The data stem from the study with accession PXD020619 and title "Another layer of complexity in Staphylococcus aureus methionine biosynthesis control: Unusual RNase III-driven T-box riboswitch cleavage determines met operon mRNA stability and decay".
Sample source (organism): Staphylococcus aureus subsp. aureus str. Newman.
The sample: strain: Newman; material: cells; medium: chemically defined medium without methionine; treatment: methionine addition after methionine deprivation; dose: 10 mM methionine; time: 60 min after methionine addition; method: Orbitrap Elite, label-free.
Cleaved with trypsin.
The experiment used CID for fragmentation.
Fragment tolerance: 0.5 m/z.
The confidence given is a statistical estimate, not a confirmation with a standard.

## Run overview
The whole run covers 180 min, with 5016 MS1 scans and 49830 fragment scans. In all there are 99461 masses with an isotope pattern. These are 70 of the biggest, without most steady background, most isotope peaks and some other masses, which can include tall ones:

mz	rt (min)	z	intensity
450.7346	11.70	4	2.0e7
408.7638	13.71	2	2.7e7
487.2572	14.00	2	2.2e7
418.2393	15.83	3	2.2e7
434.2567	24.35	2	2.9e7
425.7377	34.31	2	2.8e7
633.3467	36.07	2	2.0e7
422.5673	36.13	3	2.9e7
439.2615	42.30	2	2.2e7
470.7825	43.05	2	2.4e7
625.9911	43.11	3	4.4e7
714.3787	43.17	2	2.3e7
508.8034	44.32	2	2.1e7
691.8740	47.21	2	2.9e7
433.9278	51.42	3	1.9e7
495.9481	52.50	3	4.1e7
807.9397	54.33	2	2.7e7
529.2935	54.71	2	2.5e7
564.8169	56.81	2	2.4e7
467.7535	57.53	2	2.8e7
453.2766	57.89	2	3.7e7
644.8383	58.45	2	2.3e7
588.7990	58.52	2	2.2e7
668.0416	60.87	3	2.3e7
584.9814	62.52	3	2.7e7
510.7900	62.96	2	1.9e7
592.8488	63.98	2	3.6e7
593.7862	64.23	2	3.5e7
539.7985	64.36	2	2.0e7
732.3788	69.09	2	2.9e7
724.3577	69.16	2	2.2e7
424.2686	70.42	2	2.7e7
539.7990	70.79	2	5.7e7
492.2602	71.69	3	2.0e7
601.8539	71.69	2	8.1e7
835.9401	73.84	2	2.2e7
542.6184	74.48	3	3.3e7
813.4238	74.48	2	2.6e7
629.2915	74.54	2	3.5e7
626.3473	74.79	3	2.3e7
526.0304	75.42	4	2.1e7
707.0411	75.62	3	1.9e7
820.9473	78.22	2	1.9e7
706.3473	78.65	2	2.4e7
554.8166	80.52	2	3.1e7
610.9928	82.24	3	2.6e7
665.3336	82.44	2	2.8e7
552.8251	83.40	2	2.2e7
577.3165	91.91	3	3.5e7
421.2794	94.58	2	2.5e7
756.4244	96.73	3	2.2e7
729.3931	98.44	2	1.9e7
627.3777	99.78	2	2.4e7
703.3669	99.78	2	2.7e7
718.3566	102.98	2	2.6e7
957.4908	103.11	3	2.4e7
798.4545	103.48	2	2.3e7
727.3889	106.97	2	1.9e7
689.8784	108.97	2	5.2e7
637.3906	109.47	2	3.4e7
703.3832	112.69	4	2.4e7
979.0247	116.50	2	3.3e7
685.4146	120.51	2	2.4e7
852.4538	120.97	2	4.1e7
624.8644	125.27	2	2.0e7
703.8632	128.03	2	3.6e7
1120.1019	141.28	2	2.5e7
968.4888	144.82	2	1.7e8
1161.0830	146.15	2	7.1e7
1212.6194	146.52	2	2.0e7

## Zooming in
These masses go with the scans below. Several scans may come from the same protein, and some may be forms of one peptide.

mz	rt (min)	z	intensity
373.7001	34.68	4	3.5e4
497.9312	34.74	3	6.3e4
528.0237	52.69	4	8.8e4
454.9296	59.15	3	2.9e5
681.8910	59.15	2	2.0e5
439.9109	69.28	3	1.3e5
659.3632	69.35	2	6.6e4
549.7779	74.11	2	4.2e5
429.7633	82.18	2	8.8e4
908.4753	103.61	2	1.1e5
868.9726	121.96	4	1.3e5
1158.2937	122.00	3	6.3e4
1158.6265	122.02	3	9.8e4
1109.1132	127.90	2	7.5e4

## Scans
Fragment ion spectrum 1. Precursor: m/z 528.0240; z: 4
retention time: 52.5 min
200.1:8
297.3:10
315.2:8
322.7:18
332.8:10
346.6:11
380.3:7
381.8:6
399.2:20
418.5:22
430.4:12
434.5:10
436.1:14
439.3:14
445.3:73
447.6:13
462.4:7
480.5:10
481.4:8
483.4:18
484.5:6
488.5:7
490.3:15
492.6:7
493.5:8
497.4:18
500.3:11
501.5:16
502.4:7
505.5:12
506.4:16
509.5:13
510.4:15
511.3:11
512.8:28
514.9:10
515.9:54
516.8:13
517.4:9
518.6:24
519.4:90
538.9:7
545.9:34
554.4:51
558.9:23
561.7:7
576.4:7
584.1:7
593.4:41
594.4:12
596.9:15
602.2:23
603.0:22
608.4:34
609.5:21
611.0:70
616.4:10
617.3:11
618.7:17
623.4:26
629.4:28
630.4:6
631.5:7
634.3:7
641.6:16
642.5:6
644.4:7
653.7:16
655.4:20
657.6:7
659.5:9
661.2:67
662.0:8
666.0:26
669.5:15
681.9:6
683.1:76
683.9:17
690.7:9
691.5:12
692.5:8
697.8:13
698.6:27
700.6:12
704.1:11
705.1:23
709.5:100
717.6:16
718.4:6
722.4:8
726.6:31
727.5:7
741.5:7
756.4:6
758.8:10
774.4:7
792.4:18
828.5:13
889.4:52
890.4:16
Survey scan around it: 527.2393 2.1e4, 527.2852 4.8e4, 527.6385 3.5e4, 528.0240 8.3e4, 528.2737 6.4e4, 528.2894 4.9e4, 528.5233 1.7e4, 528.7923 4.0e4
Fragment annotation: b5++ at 297.3, y5++ at 315.2, y3 at 399.2, y7++ at 445.3, b9++ at 497.4, b10++ at 554.4, y9++ at 558.9, b5-NH3 at 576.4, b5 at 593.4, b5 isotope at 594.4, y10++ at 608.4, b11++ at 611.0, y5 at 629.4, y5 isotope at 630.4, b12++ at 659.5, y17+++ at 661.2, y11++ at 666.0, y12++ at 709.5, y13++ at 758.8, y6-H2O at 774.4, y6 at 792.4, y7 at 889.4, y7 isotope at 890.4
Likeliest peptide: KIVDHVSDVNLPYTEHSR (0.99)
From: Capsular polysaccharide synthesis enzyme CapG (capG, A0A0H3K5M7)

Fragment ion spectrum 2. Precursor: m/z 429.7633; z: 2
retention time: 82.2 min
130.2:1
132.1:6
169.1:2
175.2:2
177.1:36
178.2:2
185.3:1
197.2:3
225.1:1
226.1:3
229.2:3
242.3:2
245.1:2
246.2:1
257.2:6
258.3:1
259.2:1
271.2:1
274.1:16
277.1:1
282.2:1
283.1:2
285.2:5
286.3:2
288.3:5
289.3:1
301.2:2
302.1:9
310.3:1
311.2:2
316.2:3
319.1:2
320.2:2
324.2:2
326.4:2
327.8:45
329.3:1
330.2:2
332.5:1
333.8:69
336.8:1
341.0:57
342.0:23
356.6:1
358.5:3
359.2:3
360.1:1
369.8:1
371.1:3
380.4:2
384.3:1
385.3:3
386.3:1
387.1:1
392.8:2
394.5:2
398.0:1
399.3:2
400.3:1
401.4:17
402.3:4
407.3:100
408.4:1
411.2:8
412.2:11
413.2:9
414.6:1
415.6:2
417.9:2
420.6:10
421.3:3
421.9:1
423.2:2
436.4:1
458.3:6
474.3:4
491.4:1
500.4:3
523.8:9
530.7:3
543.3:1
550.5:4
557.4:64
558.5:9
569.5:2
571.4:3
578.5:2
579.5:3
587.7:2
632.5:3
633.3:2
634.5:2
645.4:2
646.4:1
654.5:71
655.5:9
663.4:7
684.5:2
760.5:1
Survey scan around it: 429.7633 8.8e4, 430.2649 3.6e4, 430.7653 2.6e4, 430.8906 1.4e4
Fragment annotation: y1 at 175.2, a1 at 177.1, a2 at 274.1, y2 at 288.3, b2 at 302.1, y6++ at 327.8, b3 at 359.2, y3 at 401.4, y3 isotope at 402.3, prec-H2O++ at 420.6, b4 at 458.3, y4 at 500.4, y5 at 557.4, y5 isotope at 558.5, b5 at 571.4, y6 at 654.5, y6 isotope at 655.5
Likeliest peptide: (cam)-FPGVLIR (0.75)
From: Capsular polysaccharide synthesis enzyme CapG (capG, A0A0H3K5M7), if the peptide is right

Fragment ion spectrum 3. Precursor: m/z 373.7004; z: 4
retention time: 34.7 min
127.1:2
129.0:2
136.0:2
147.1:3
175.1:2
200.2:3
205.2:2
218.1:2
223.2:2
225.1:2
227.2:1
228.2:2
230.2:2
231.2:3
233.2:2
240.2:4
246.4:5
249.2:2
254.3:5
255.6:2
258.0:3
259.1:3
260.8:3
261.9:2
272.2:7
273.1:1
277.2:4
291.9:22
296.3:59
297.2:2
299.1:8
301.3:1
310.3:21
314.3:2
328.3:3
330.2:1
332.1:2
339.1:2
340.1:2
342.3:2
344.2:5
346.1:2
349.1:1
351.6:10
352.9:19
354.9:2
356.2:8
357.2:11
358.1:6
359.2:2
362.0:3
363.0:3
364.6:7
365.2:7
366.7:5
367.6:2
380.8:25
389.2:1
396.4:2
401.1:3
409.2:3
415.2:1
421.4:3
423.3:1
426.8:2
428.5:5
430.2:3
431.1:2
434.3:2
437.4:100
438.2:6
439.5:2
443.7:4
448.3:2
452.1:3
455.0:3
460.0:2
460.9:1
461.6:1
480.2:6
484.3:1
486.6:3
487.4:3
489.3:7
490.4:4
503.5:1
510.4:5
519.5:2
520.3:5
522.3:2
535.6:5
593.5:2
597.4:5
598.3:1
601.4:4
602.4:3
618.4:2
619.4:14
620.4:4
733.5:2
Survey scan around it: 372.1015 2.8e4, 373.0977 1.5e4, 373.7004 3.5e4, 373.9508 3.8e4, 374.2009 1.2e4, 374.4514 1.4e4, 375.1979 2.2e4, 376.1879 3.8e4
Fragment annotation: y2 at 272.2, y7+++ at 291.9, b5++ at 310.3, y9-H2O+++ or y9-NH3+++ at 351.6, y9+++ at 357.2, y6++ at 380.8, y3 at 409.2, y7++ at 437.4, y4 at 510.4, b4 at 520.3, y5 at 597.4, y5 isotope at 598.3, b5 at 619.4, b5 isotope at 620.4
Likeliest peptide: YKMPVIYSTHPR (0.99)
From: Capsular polysaccharide synthesis enzyme CapG (capG, A0A0H3K5M7)

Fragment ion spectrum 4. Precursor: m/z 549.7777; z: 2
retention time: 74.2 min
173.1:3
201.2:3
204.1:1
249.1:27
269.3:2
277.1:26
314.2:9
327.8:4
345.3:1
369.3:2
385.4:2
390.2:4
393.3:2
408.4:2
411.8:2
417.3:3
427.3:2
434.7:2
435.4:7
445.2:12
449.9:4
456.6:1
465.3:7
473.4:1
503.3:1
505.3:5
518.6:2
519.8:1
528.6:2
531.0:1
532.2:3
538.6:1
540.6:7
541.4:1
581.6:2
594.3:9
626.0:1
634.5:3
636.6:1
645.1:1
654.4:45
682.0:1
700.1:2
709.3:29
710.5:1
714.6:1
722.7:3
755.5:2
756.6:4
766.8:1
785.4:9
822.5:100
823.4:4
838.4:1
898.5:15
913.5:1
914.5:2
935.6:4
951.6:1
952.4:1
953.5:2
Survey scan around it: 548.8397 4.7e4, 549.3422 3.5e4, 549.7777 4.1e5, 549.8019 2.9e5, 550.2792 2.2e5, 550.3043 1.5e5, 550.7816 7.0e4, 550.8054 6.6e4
Fragment annotation: a2 at 249.1, b2 at 277.1, y4 at 465.3, b4 at 505.3, y5 at 594.3, b5 at 634.5, y6 at 709.3, y6 isotope at 710.5, y7 at 822.5, y7 isotope at 823.4, y8 at 935.6
Likeliest peptide: YLLDEGFNK (0.99)
From: Capsular polysaccharide synthesis enzyme CapG (capG, A0A0H3K5M7)

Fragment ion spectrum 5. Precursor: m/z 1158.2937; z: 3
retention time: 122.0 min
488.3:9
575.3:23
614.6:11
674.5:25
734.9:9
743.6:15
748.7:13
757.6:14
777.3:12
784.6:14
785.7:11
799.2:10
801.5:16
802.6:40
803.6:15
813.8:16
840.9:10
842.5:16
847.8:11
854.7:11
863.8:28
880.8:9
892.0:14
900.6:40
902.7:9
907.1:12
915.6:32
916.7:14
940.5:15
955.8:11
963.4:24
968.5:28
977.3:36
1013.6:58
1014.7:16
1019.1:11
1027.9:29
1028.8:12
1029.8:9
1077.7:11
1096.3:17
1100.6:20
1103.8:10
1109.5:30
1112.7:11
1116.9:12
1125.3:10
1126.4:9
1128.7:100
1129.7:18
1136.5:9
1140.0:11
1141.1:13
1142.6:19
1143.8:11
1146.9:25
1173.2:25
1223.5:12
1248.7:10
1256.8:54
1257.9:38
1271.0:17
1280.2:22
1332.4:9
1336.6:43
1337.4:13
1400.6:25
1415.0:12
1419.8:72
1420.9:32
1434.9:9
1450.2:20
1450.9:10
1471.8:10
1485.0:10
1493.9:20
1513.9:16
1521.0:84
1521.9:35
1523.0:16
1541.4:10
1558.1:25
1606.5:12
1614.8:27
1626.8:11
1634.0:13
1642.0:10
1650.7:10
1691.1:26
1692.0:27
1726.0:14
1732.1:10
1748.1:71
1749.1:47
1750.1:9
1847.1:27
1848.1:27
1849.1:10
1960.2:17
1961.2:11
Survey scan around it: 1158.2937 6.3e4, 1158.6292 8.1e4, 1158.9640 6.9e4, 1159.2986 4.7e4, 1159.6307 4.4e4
Fragment annotation: y4 at 488.3, b5 at 575.3, y6 at 674.5, b14++ at 757.6, b7 at 801.5, y7 at 802.6, y7 isotope at 803.6, b16-H2O++ at 854.7, b16++ at 863.8, b17++ at 892.0, b8 at 900.6, y8 at 915.6, y8 isotope at 916.7, b19++ at 977.3, b9 at 1013.6, b9 isotope at 1014.7, b20++ at 1027.9, y21++ or b21++ at 1109.5, b10 at 1128.7, b10 isotope at 1129.7, y10 at 1142.6, y10 isotope at 1143.8, y22++ at 1173.2, b23++ at 1223.5, y11 at 1256.8, y11 isotope at 1257.9, b25++ or y25++ at 1336.6, b26++ at 1400.6, y12 at 1419.8, y12 isotope at 1420.9, b27-H2O++ at 1434.9, y27++ at 1450.2, b14 at 1513.9, y13 at 1521.0, y13 isotope at 1521.9, b29++ at 1558.1, b30++ at 1614.8, y14 at 1634.0, y15 at 1691.1, y15 isotope at 1692.0, b16 at 1726.0, y16 at 1748.1, y16 isotope at 1749.1, y17 at 1847.1, y17 isotope at 1848.1, y18 at 1960.2, y18 isotope at 1961.2
Likeliest peptide: TSTERPEVLDKGTVIVGGITYNNLIQSVELAR (0.99)
From: Capsular polysaccharide synthesis enzyme CapG (capG, A0A0H3K5M7)

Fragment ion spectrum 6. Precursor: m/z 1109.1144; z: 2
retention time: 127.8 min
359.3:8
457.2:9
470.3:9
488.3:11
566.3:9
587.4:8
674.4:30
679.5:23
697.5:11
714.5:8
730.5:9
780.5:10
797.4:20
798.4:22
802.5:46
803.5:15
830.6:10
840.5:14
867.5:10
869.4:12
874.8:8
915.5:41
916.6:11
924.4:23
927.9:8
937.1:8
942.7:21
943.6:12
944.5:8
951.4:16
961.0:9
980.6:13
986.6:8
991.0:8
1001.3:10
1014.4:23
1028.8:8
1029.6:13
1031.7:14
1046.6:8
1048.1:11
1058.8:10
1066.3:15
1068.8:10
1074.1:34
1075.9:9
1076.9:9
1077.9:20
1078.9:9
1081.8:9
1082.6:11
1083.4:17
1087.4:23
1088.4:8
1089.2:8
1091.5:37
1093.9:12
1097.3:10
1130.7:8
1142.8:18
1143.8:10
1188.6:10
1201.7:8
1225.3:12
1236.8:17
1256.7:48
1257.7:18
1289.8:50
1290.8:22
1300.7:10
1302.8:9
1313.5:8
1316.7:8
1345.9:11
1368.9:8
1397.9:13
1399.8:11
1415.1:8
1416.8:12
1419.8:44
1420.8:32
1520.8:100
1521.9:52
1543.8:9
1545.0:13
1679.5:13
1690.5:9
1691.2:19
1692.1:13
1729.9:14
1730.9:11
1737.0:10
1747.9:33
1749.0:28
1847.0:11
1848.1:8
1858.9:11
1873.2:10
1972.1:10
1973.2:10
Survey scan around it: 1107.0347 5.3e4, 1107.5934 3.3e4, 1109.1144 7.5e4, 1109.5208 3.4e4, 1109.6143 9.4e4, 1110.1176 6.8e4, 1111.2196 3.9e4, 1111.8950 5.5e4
Against scan 5, this peptide measures about 1255.65 Da lighter. Recurring here: scan 5's y6, y7, y8, y11, y12, y13, y16 and y17. Moved by the same mass: scan 5's b16 to 470.3 (b5 here).
Fragment annotation: y3 at 359.3, b5 at 470.3, y4 at 488.3, b7-H2O at 566.3, y5 at 587.4, y6 at 674.4, b8-H2O at 679.5, b8 at 697.5, b9-H2O at 780.5, b9 at 798.4, y7 at 802.5, y7 isotope at 803.5, y16++ at 874.8, y8 at 915.5, y8 isotope at 916.6, y18++ at 980.6, y9 at 1028.8, y11 at 1256.7, y11 isotope at 1257.7, b13 at 1302.8, y12 at 1419.8, y12 isotope at 1420.8, y13 at 1520.8, y13 isotope at 1521.9, b15 at 1543.8, b17 at 1729.9, b17 isotope at 1730.9, y16 at 1747.9, y16 isotope at 1749.0, y17 at 1847.0, y17 isotope at 1848.1, b18 at 1858.9, b19 at 1972.1, b19 isotope at 1973.2
Likeliest peptide: GTVIVGGITYNNLIQSVELAR (0.99)
From: Capsular polysaccharide synthesis enzyme CapG (capG, A0A0H3K5M7)

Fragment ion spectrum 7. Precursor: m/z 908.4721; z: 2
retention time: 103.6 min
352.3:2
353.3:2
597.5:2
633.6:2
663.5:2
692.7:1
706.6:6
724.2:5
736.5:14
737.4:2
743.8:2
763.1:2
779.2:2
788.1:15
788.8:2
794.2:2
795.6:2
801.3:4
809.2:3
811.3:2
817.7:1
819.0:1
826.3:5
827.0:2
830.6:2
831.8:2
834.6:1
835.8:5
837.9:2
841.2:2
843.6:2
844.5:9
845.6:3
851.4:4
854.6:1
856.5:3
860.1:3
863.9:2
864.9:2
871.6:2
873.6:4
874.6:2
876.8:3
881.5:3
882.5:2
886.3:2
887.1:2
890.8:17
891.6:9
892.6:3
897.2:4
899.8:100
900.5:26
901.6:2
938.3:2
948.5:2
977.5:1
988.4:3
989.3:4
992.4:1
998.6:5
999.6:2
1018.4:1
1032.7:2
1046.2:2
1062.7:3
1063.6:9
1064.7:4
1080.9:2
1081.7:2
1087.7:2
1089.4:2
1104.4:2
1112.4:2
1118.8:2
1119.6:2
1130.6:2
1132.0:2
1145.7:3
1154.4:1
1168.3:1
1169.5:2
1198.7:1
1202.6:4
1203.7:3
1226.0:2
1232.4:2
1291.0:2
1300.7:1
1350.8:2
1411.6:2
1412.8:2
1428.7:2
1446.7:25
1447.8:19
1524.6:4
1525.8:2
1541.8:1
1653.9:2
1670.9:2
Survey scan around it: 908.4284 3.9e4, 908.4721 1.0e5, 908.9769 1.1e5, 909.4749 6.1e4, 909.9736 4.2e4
Fragment annotation: b3-H2O at 352.3, b5-NH3 at 597.5, y6 at 736.5, y6 isotope at 737.4, y13++ at 788.1, y14++ at 844.5, y7 at 851.4, prec-H2O++ at 899.8, b8-NH3 at 948.5, y8 at 998.6, y8 isotope at 999.6, b9-H2O at 1062.7, b9-NH3 at 1063.6, b9-NH3 isotope at 1064.7, y9 at 1145.7, y10 at 1202.6, y10 isotope at 1203.7, b12-NH3 at 1411.6, b12-NH3 isotope at 1412.8, y12 at 1446.7, y12 isotope at 1447.8
Likeliest peptide: QLKPFGFFDYNALQK (0.99)
From: Capsular polysaccharide synthesis enzyme CapG (capG, A0A0H3K5M7)

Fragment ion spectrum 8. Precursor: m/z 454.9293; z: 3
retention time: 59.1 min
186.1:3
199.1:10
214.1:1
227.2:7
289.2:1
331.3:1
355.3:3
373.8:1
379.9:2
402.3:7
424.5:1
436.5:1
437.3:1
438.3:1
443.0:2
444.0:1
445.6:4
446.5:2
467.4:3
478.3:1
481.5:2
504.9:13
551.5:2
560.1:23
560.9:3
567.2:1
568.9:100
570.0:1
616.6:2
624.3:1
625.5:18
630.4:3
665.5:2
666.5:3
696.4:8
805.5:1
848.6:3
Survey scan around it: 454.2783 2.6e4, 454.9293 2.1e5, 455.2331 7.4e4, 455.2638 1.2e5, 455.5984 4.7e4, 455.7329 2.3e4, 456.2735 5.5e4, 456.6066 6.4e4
Fragment annotation: a2 at 199.1, b2 at 227.2, b3 at 355.3, y3 at 402.3, y8++ at 504.9, y9-H2O++ at 560.1, y9++ at 568.9, y10++ at 625.5, y5 at 630.4, b7 at 848.6
Likeliest peptide: IIQSYKDIINR (0.99)
From: Capsular polysaccharide synthesis enzyme CapG (capG, A0A0H3K5M7)

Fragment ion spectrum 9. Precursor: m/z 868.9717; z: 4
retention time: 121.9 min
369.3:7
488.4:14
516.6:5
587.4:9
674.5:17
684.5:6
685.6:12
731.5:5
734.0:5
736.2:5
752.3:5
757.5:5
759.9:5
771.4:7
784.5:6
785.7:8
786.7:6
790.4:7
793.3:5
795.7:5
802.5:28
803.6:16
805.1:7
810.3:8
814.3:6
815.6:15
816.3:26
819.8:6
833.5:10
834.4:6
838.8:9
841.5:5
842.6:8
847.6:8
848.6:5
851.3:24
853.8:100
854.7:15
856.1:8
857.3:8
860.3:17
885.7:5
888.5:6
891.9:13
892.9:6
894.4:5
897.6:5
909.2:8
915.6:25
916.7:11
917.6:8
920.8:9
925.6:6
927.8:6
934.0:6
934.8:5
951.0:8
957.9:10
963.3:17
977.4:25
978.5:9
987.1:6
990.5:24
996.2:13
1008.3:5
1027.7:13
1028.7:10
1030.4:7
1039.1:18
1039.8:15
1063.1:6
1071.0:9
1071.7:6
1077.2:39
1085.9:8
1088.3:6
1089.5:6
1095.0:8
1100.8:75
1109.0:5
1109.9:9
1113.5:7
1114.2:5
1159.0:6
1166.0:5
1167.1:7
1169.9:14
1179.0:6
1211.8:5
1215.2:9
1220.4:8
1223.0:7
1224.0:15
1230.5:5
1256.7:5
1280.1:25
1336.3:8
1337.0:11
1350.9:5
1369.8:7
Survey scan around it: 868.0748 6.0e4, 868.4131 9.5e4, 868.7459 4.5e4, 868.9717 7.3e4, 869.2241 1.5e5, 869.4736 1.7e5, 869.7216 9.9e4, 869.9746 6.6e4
Same neutral mass as scan 5, at another charge and at about the same time. Recurring here: scan 5's b19++, b20++, y4, y6, y7 and y8.
Fragment annotation: y4 at 488.4, y5 at 587.4, y6 at 674.5, b20+++ at 685.6, y7 at 802.5, y7 isotope at 803.6, b24+++ at 853.8, y8-H2O at 897.6, y8 at 915.6, y8 isotope at 916.7, b18++ at 920.8, b27+++ at 963.3, b19++ at 977.4, b28+++ at 996.2, b20++ at 1027.7, b29+++ at 1039.1, b24++ at 1280.1, b25++ at 1336.3, y25++ at 1337.0
Likeliest peptide: TSTERPEVLDKGTVIVGGITYNNLIQSVELAR (0.98)
From: Capsular polysaccharide synthesis enzyme CapG (capG, A0A0H3K5M7)

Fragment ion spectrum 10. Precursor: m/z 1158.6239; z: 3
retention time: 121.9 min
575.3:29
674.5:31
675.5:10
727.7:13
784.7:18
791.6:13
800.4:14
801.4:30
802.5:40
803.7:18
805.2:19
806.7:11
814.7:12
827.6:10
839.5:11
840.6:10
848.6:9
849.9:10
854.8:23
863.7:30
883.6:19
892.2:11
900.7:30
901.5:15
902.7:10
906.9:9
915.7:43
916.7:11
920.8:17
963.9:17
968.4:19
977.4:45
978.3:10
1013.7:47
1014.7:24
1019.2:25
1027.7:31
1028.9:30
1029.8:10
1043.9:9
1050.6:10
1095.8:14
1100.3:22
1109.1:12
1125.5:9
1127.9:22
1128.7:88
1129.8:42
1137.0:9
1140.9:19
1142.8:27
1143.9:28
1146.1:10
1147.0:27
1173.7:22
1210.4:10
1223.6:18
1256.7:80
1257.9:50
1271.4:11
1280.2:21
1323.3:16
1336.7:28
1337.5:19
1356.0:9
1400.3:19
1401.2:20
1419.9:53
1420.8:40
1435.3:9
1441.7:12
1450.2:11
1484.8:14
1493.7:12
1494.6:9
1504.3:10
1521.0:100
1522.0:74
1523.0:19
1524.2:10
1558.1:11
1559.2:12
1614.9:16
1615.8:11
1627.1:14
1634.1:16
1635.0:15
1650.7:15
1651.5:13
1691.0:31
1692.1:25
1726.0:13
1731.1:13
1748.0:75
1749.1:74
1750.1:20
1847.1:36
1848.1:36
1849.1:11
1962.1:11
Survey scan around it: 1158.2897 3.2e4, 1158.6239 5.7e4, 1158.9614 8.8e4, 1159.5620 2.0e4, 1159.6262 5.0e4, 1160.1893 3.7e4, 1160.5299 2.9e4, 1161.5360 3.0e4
Fragment annotation: b5 at 575.3, y6 at 674.5, y6 isotope at 675.5, b7 at 801.4, y7 at 802.5, y7 isotope at 803.7, b16-H2O++ at 854.8, b16++ at 863.7, b17++ or y25+++ at 892.2, b8 at 900.7, b8 isotope at 901.5, y8 at 915.7, y8 isotope at 916.7, b18++ at 920.8, b19++ at 977.4, b9 at 1013.7, b9 isotope at 1014.7, b20++ at 1027.7, b10 at 1128.7, b10 isotope at 1129.8, y10 at 1142.8, y22++ at 1173.7, b11 at 1256.7, b24++ at 1280.2, b30++ at 1614.9, b15 at 1627.1, b31++ at 1650.7, b16 at 1726.0
Likeliest peptide: TSTERPEVLDKGTVIVGGITYN(deam)NLIQSVELAR (0.40); alternatively TSTERPEVLDKGTVIVGGITYNN(deam)LIQSVELAR (0.35)
Too few site-determining ions to place the modification firmly.
From: Capsular polysaccharide synthesis enzyme CapG (capG, A0A0H3K5M7), if the peptide is right

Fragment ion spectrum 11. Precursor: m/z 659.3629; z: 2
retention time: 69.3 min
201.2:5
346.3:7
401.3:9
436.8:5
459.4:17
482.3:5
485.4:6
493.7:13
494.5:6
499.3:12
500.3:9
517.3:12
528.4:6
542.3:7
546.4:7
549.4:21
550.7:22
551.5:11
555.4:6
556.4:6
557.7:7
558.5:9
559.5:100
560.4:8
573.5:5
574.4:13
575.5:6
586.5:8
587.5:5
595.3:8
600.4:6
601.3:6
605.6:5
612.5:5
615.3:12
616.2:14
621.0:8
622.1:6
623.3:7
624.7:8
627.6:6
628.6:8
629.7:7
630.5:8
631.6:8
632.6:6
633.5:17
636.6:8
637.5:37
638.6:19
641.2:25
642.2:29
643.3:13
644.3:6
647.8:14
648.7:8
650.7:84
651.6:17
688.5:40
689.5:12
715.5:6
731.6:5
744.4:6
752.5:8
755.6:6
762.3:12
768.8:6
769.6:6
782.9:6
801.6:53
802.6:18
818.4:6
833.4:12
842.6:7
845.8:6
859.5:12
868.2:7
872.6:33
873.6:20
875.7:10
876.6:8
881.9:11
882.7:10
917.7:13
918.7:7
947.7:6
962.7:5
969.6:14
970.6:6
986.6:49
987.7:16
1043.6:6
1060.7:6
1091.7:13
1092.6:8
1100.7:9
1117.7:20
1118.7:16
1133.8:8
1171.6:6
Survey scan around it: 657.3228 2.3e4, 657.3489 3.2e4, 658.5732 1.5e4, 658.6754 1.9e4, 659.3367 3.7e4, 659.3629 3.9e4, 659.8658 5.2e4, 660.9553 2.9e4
Fragment annotation: b2 at 201.2, y3 at 346.3, y7++ at 401.3, y8++ at 436.8, y4 at 459.4, b5-H2O at 499.3, b5 at 517.3, y5-H2O at 556.4, y10++ at 559.5, y5 at 574.4, y5 isotope at 575.5, b11++ at 586.5, b6 at 630.5, prec-H2O++ at 650.7, y6 at 688.5, y6 isotope at 689.5, b7 at 744.4, y7 at 801.6, y7 isotope at 802.6, b8 at 859.5, y8 at 872.6, y8 isotope at 873.6, y9 at 986.6, y9 isotope at 987.7, b10 at 1043.6, y10-NH3 at 1100.7, y10 at 1117.7, y10 isotope at 1118.7, b11 at 1171.6
Likeliest peptide: SLMNAINDIAKK (0.99)
From: Capsular polysaccharide synthesis enzyme CapG (capG, A0A0H3K5M7)

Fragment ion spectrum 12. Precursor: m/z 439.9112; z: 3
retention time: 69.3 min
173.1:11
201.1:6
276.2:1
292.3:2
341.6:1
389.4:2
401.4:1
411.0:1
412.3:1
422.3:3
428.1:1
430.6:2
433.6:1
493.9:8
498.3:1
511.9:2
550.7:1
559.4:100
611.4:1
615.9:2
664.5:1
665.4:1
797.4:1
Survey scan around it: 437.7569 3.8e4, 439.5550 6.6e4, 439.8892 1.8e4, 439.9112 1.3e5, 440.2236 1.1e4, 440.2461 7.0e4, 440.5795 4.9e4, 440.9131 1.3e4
Fragment annotation: a2 at 173.1, b2 at 201.1, y9++ at 493.9, y10++ at 559.4
Likeliest peptide: SLMNAINDIAKK (0.90)
From: Capsular polysaccharide synthesis enzyme CapG (capG, A0A0H3K5M7)

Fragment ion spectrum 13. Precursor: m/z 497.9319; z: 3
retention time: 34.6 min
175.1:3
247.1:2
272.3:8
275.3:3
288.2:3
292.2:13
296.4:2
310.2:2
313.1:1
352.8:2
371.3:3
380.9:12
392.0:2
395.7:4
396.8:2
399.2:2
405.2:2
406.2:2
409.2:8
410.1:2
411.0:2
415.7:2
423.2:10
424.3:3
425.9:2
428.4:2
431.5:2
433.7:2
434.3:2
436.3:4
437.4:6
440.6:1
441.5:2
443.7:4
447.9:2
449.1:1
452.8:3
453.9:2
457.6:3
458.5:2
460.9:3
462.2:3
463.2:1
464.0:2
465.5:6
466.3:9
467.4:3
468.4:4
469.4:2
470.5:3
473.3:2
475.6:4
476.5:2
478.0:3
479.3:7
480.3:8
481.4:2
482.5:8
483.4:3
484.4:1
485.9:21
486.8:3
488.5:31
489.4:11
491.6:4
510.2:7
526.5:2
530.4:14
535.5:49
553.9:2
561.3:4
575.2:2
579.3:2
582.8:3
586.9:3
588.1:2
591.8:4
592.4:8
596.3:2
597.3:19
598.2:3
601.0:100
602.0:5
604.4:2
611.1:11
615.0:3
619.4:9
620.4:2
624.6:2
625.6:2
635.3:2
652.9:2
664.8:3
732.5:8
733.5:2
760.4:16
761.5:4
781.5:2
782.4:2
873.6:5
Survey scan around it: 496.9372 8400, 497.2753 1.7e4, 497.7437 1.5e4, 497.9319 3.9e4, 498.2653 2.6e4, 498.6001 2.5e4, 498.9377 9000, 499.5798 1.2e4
The same neutral mass as scan 3, in a different charge state and at about the same time. Recurring here: that scan's b5, y2, y3, y4, y5 and y6++.
Fragment annotation: y1 at 175.1, y2 at 272.3, b2 at 292.2, y6++ at 380.9, b3-H2O at 405.2, y3 at 409.2, y3 isotope at 410.1, b3 at 423.2, b3 isotope at 424.3, y4 at 510.2, y9++ at 535.5, y5-H2O at 579.3, y5 at 597.3, y5 isotope at 598.2, y10++ at 601.0, b10++ at 611.1, b5 at 619.4, b5 isotope at 620.4, b6 at 732.5, b6 isotope at 733.5, y6 at 760.4, y6 isotope at 761.5, y7 at 873.6
Likeliest peptide: YKMPVIYSTHPR (0.99)
From: Capsular polysaccharide synthesis enzyme CapG (capG, A0A0H3K5M7)

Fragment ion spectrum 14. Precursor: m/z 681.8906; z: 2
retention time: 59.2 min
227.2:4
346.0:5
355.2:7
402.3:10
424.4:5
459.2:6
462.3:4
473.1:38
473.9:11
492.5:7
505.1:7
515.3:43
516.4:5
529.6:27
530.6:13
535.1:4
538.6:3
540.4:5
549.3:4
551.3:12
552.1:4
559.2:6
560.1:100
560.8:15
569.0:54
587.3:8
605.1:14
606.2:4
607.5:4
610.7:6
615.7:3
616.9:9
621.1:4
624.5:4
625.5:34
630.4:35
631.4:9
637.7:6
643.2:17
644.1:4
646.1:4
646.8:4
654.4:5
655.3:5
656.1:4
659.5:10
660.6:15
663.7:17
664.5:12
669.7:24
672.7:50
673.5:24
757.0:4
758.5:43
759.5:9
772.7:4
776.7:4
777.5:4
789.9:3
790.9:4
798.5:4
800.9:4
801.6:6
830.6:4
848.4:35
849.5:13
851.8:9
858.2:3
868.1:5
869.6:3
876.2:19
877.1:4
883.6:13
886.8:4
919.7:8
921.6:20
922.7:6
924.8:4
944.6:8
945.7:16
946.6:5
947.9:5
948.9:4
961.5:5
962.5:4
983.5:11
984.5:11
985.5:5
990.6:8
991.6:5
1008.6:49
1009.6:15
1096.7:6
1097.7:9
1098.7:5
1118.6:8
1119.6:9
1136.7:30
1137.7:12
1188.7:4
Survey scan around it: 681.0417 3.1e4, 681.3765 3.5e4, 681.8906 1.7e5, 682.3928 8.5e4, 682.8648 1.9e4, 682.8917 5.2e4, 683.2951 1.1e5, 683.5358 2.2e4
Same neutral mass as scan 8, in a different charge state and at about the same time. The peaks in common include scan 8's b2, b3, b7, y3, y5, y9++ and y10++.
Fragment annotation: b2 at 227.2, b3 at 355.2, y3 at 402.3, b4-H2O at 424.4, y4 at 515.3, y4 isotope at 516.4, y9++ at 569.0, b5-H2O at 587.3, y10++ at 625.5, y5 at 630.4, y5 isotope at 631.4, prec-H2O++ at 672.7, y6 at 758.5, y6 isotope at 759.5, b7 at 848.4, b7 isotope at 849.5, y7 at 921.6, y7 isotope at 922.7, b8-NH3 at 944.6, b8 at 961.5, b8 isotope at 962.5, y8-H2O at 990.6, y8 at 1008.6, y8 isotope at 1009.6, y9-H2O at 1118.6, y9-NH3 at 1119.6, y9 at 1136.7, y9 isotope at 1137.7, b10 at 1188.7
Likeliest peptide: IIQSYKDIINR (0.99)
From: Capsular polysaccharide synthesis enzyme CapG (capG, A0A0H3K5M7)

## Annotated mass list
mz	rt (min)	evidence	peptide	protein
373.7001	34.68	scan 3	YKMPVIYSTHPR	capG
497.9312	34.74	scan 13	YKMPVIYSTHPR	capG
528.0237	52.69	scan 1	KIVDHVSDVNLPYTEHSR	capG
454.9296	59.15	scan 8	IIQSYKDIINR	capG
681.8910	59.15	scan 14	IIQSYKDIINR	capG
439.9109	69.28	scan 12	SLMNAINDIAKK	capG
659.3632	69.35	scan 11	SLMNAINDIAKK	capG
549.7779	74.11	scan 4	YLLDEGFNK	capG
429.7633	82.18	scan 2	(cam)-FPGVLIR (uncertain)	capG, if the peptide is right
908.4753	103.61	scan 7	QLKPFGFFDYNALQK	capG
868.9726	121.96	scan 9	TSTERPEVLDKGTVIVGGITYNNLIQSVELAR	capG
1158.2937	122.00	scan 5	TSTERPEVLDKGTVIVGGITYNNLIQSVELAR	capG
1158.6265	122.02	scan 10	TSTERPEVLDKGTVIVGGITYN(deam)NLIQSVELAR (only a guess)	capG, if the peptide is right
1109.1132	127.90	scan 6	GTVIVGGITYNNLIQSVELAR	capG

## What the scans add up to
- Scans 1, 3, 4, 5, 6, 7, 8, 9, 11, 12, 13 and 14: 8 peptides of Capsular polysaccharide synthesis enzyme CapG (capG, A0A0H3K5M7). These scans cover residues 135-152, 154-162, 218-241, 259-273, 301-332 and 359-369 of its 374 residues. Scans 2 and 10 may belong here too.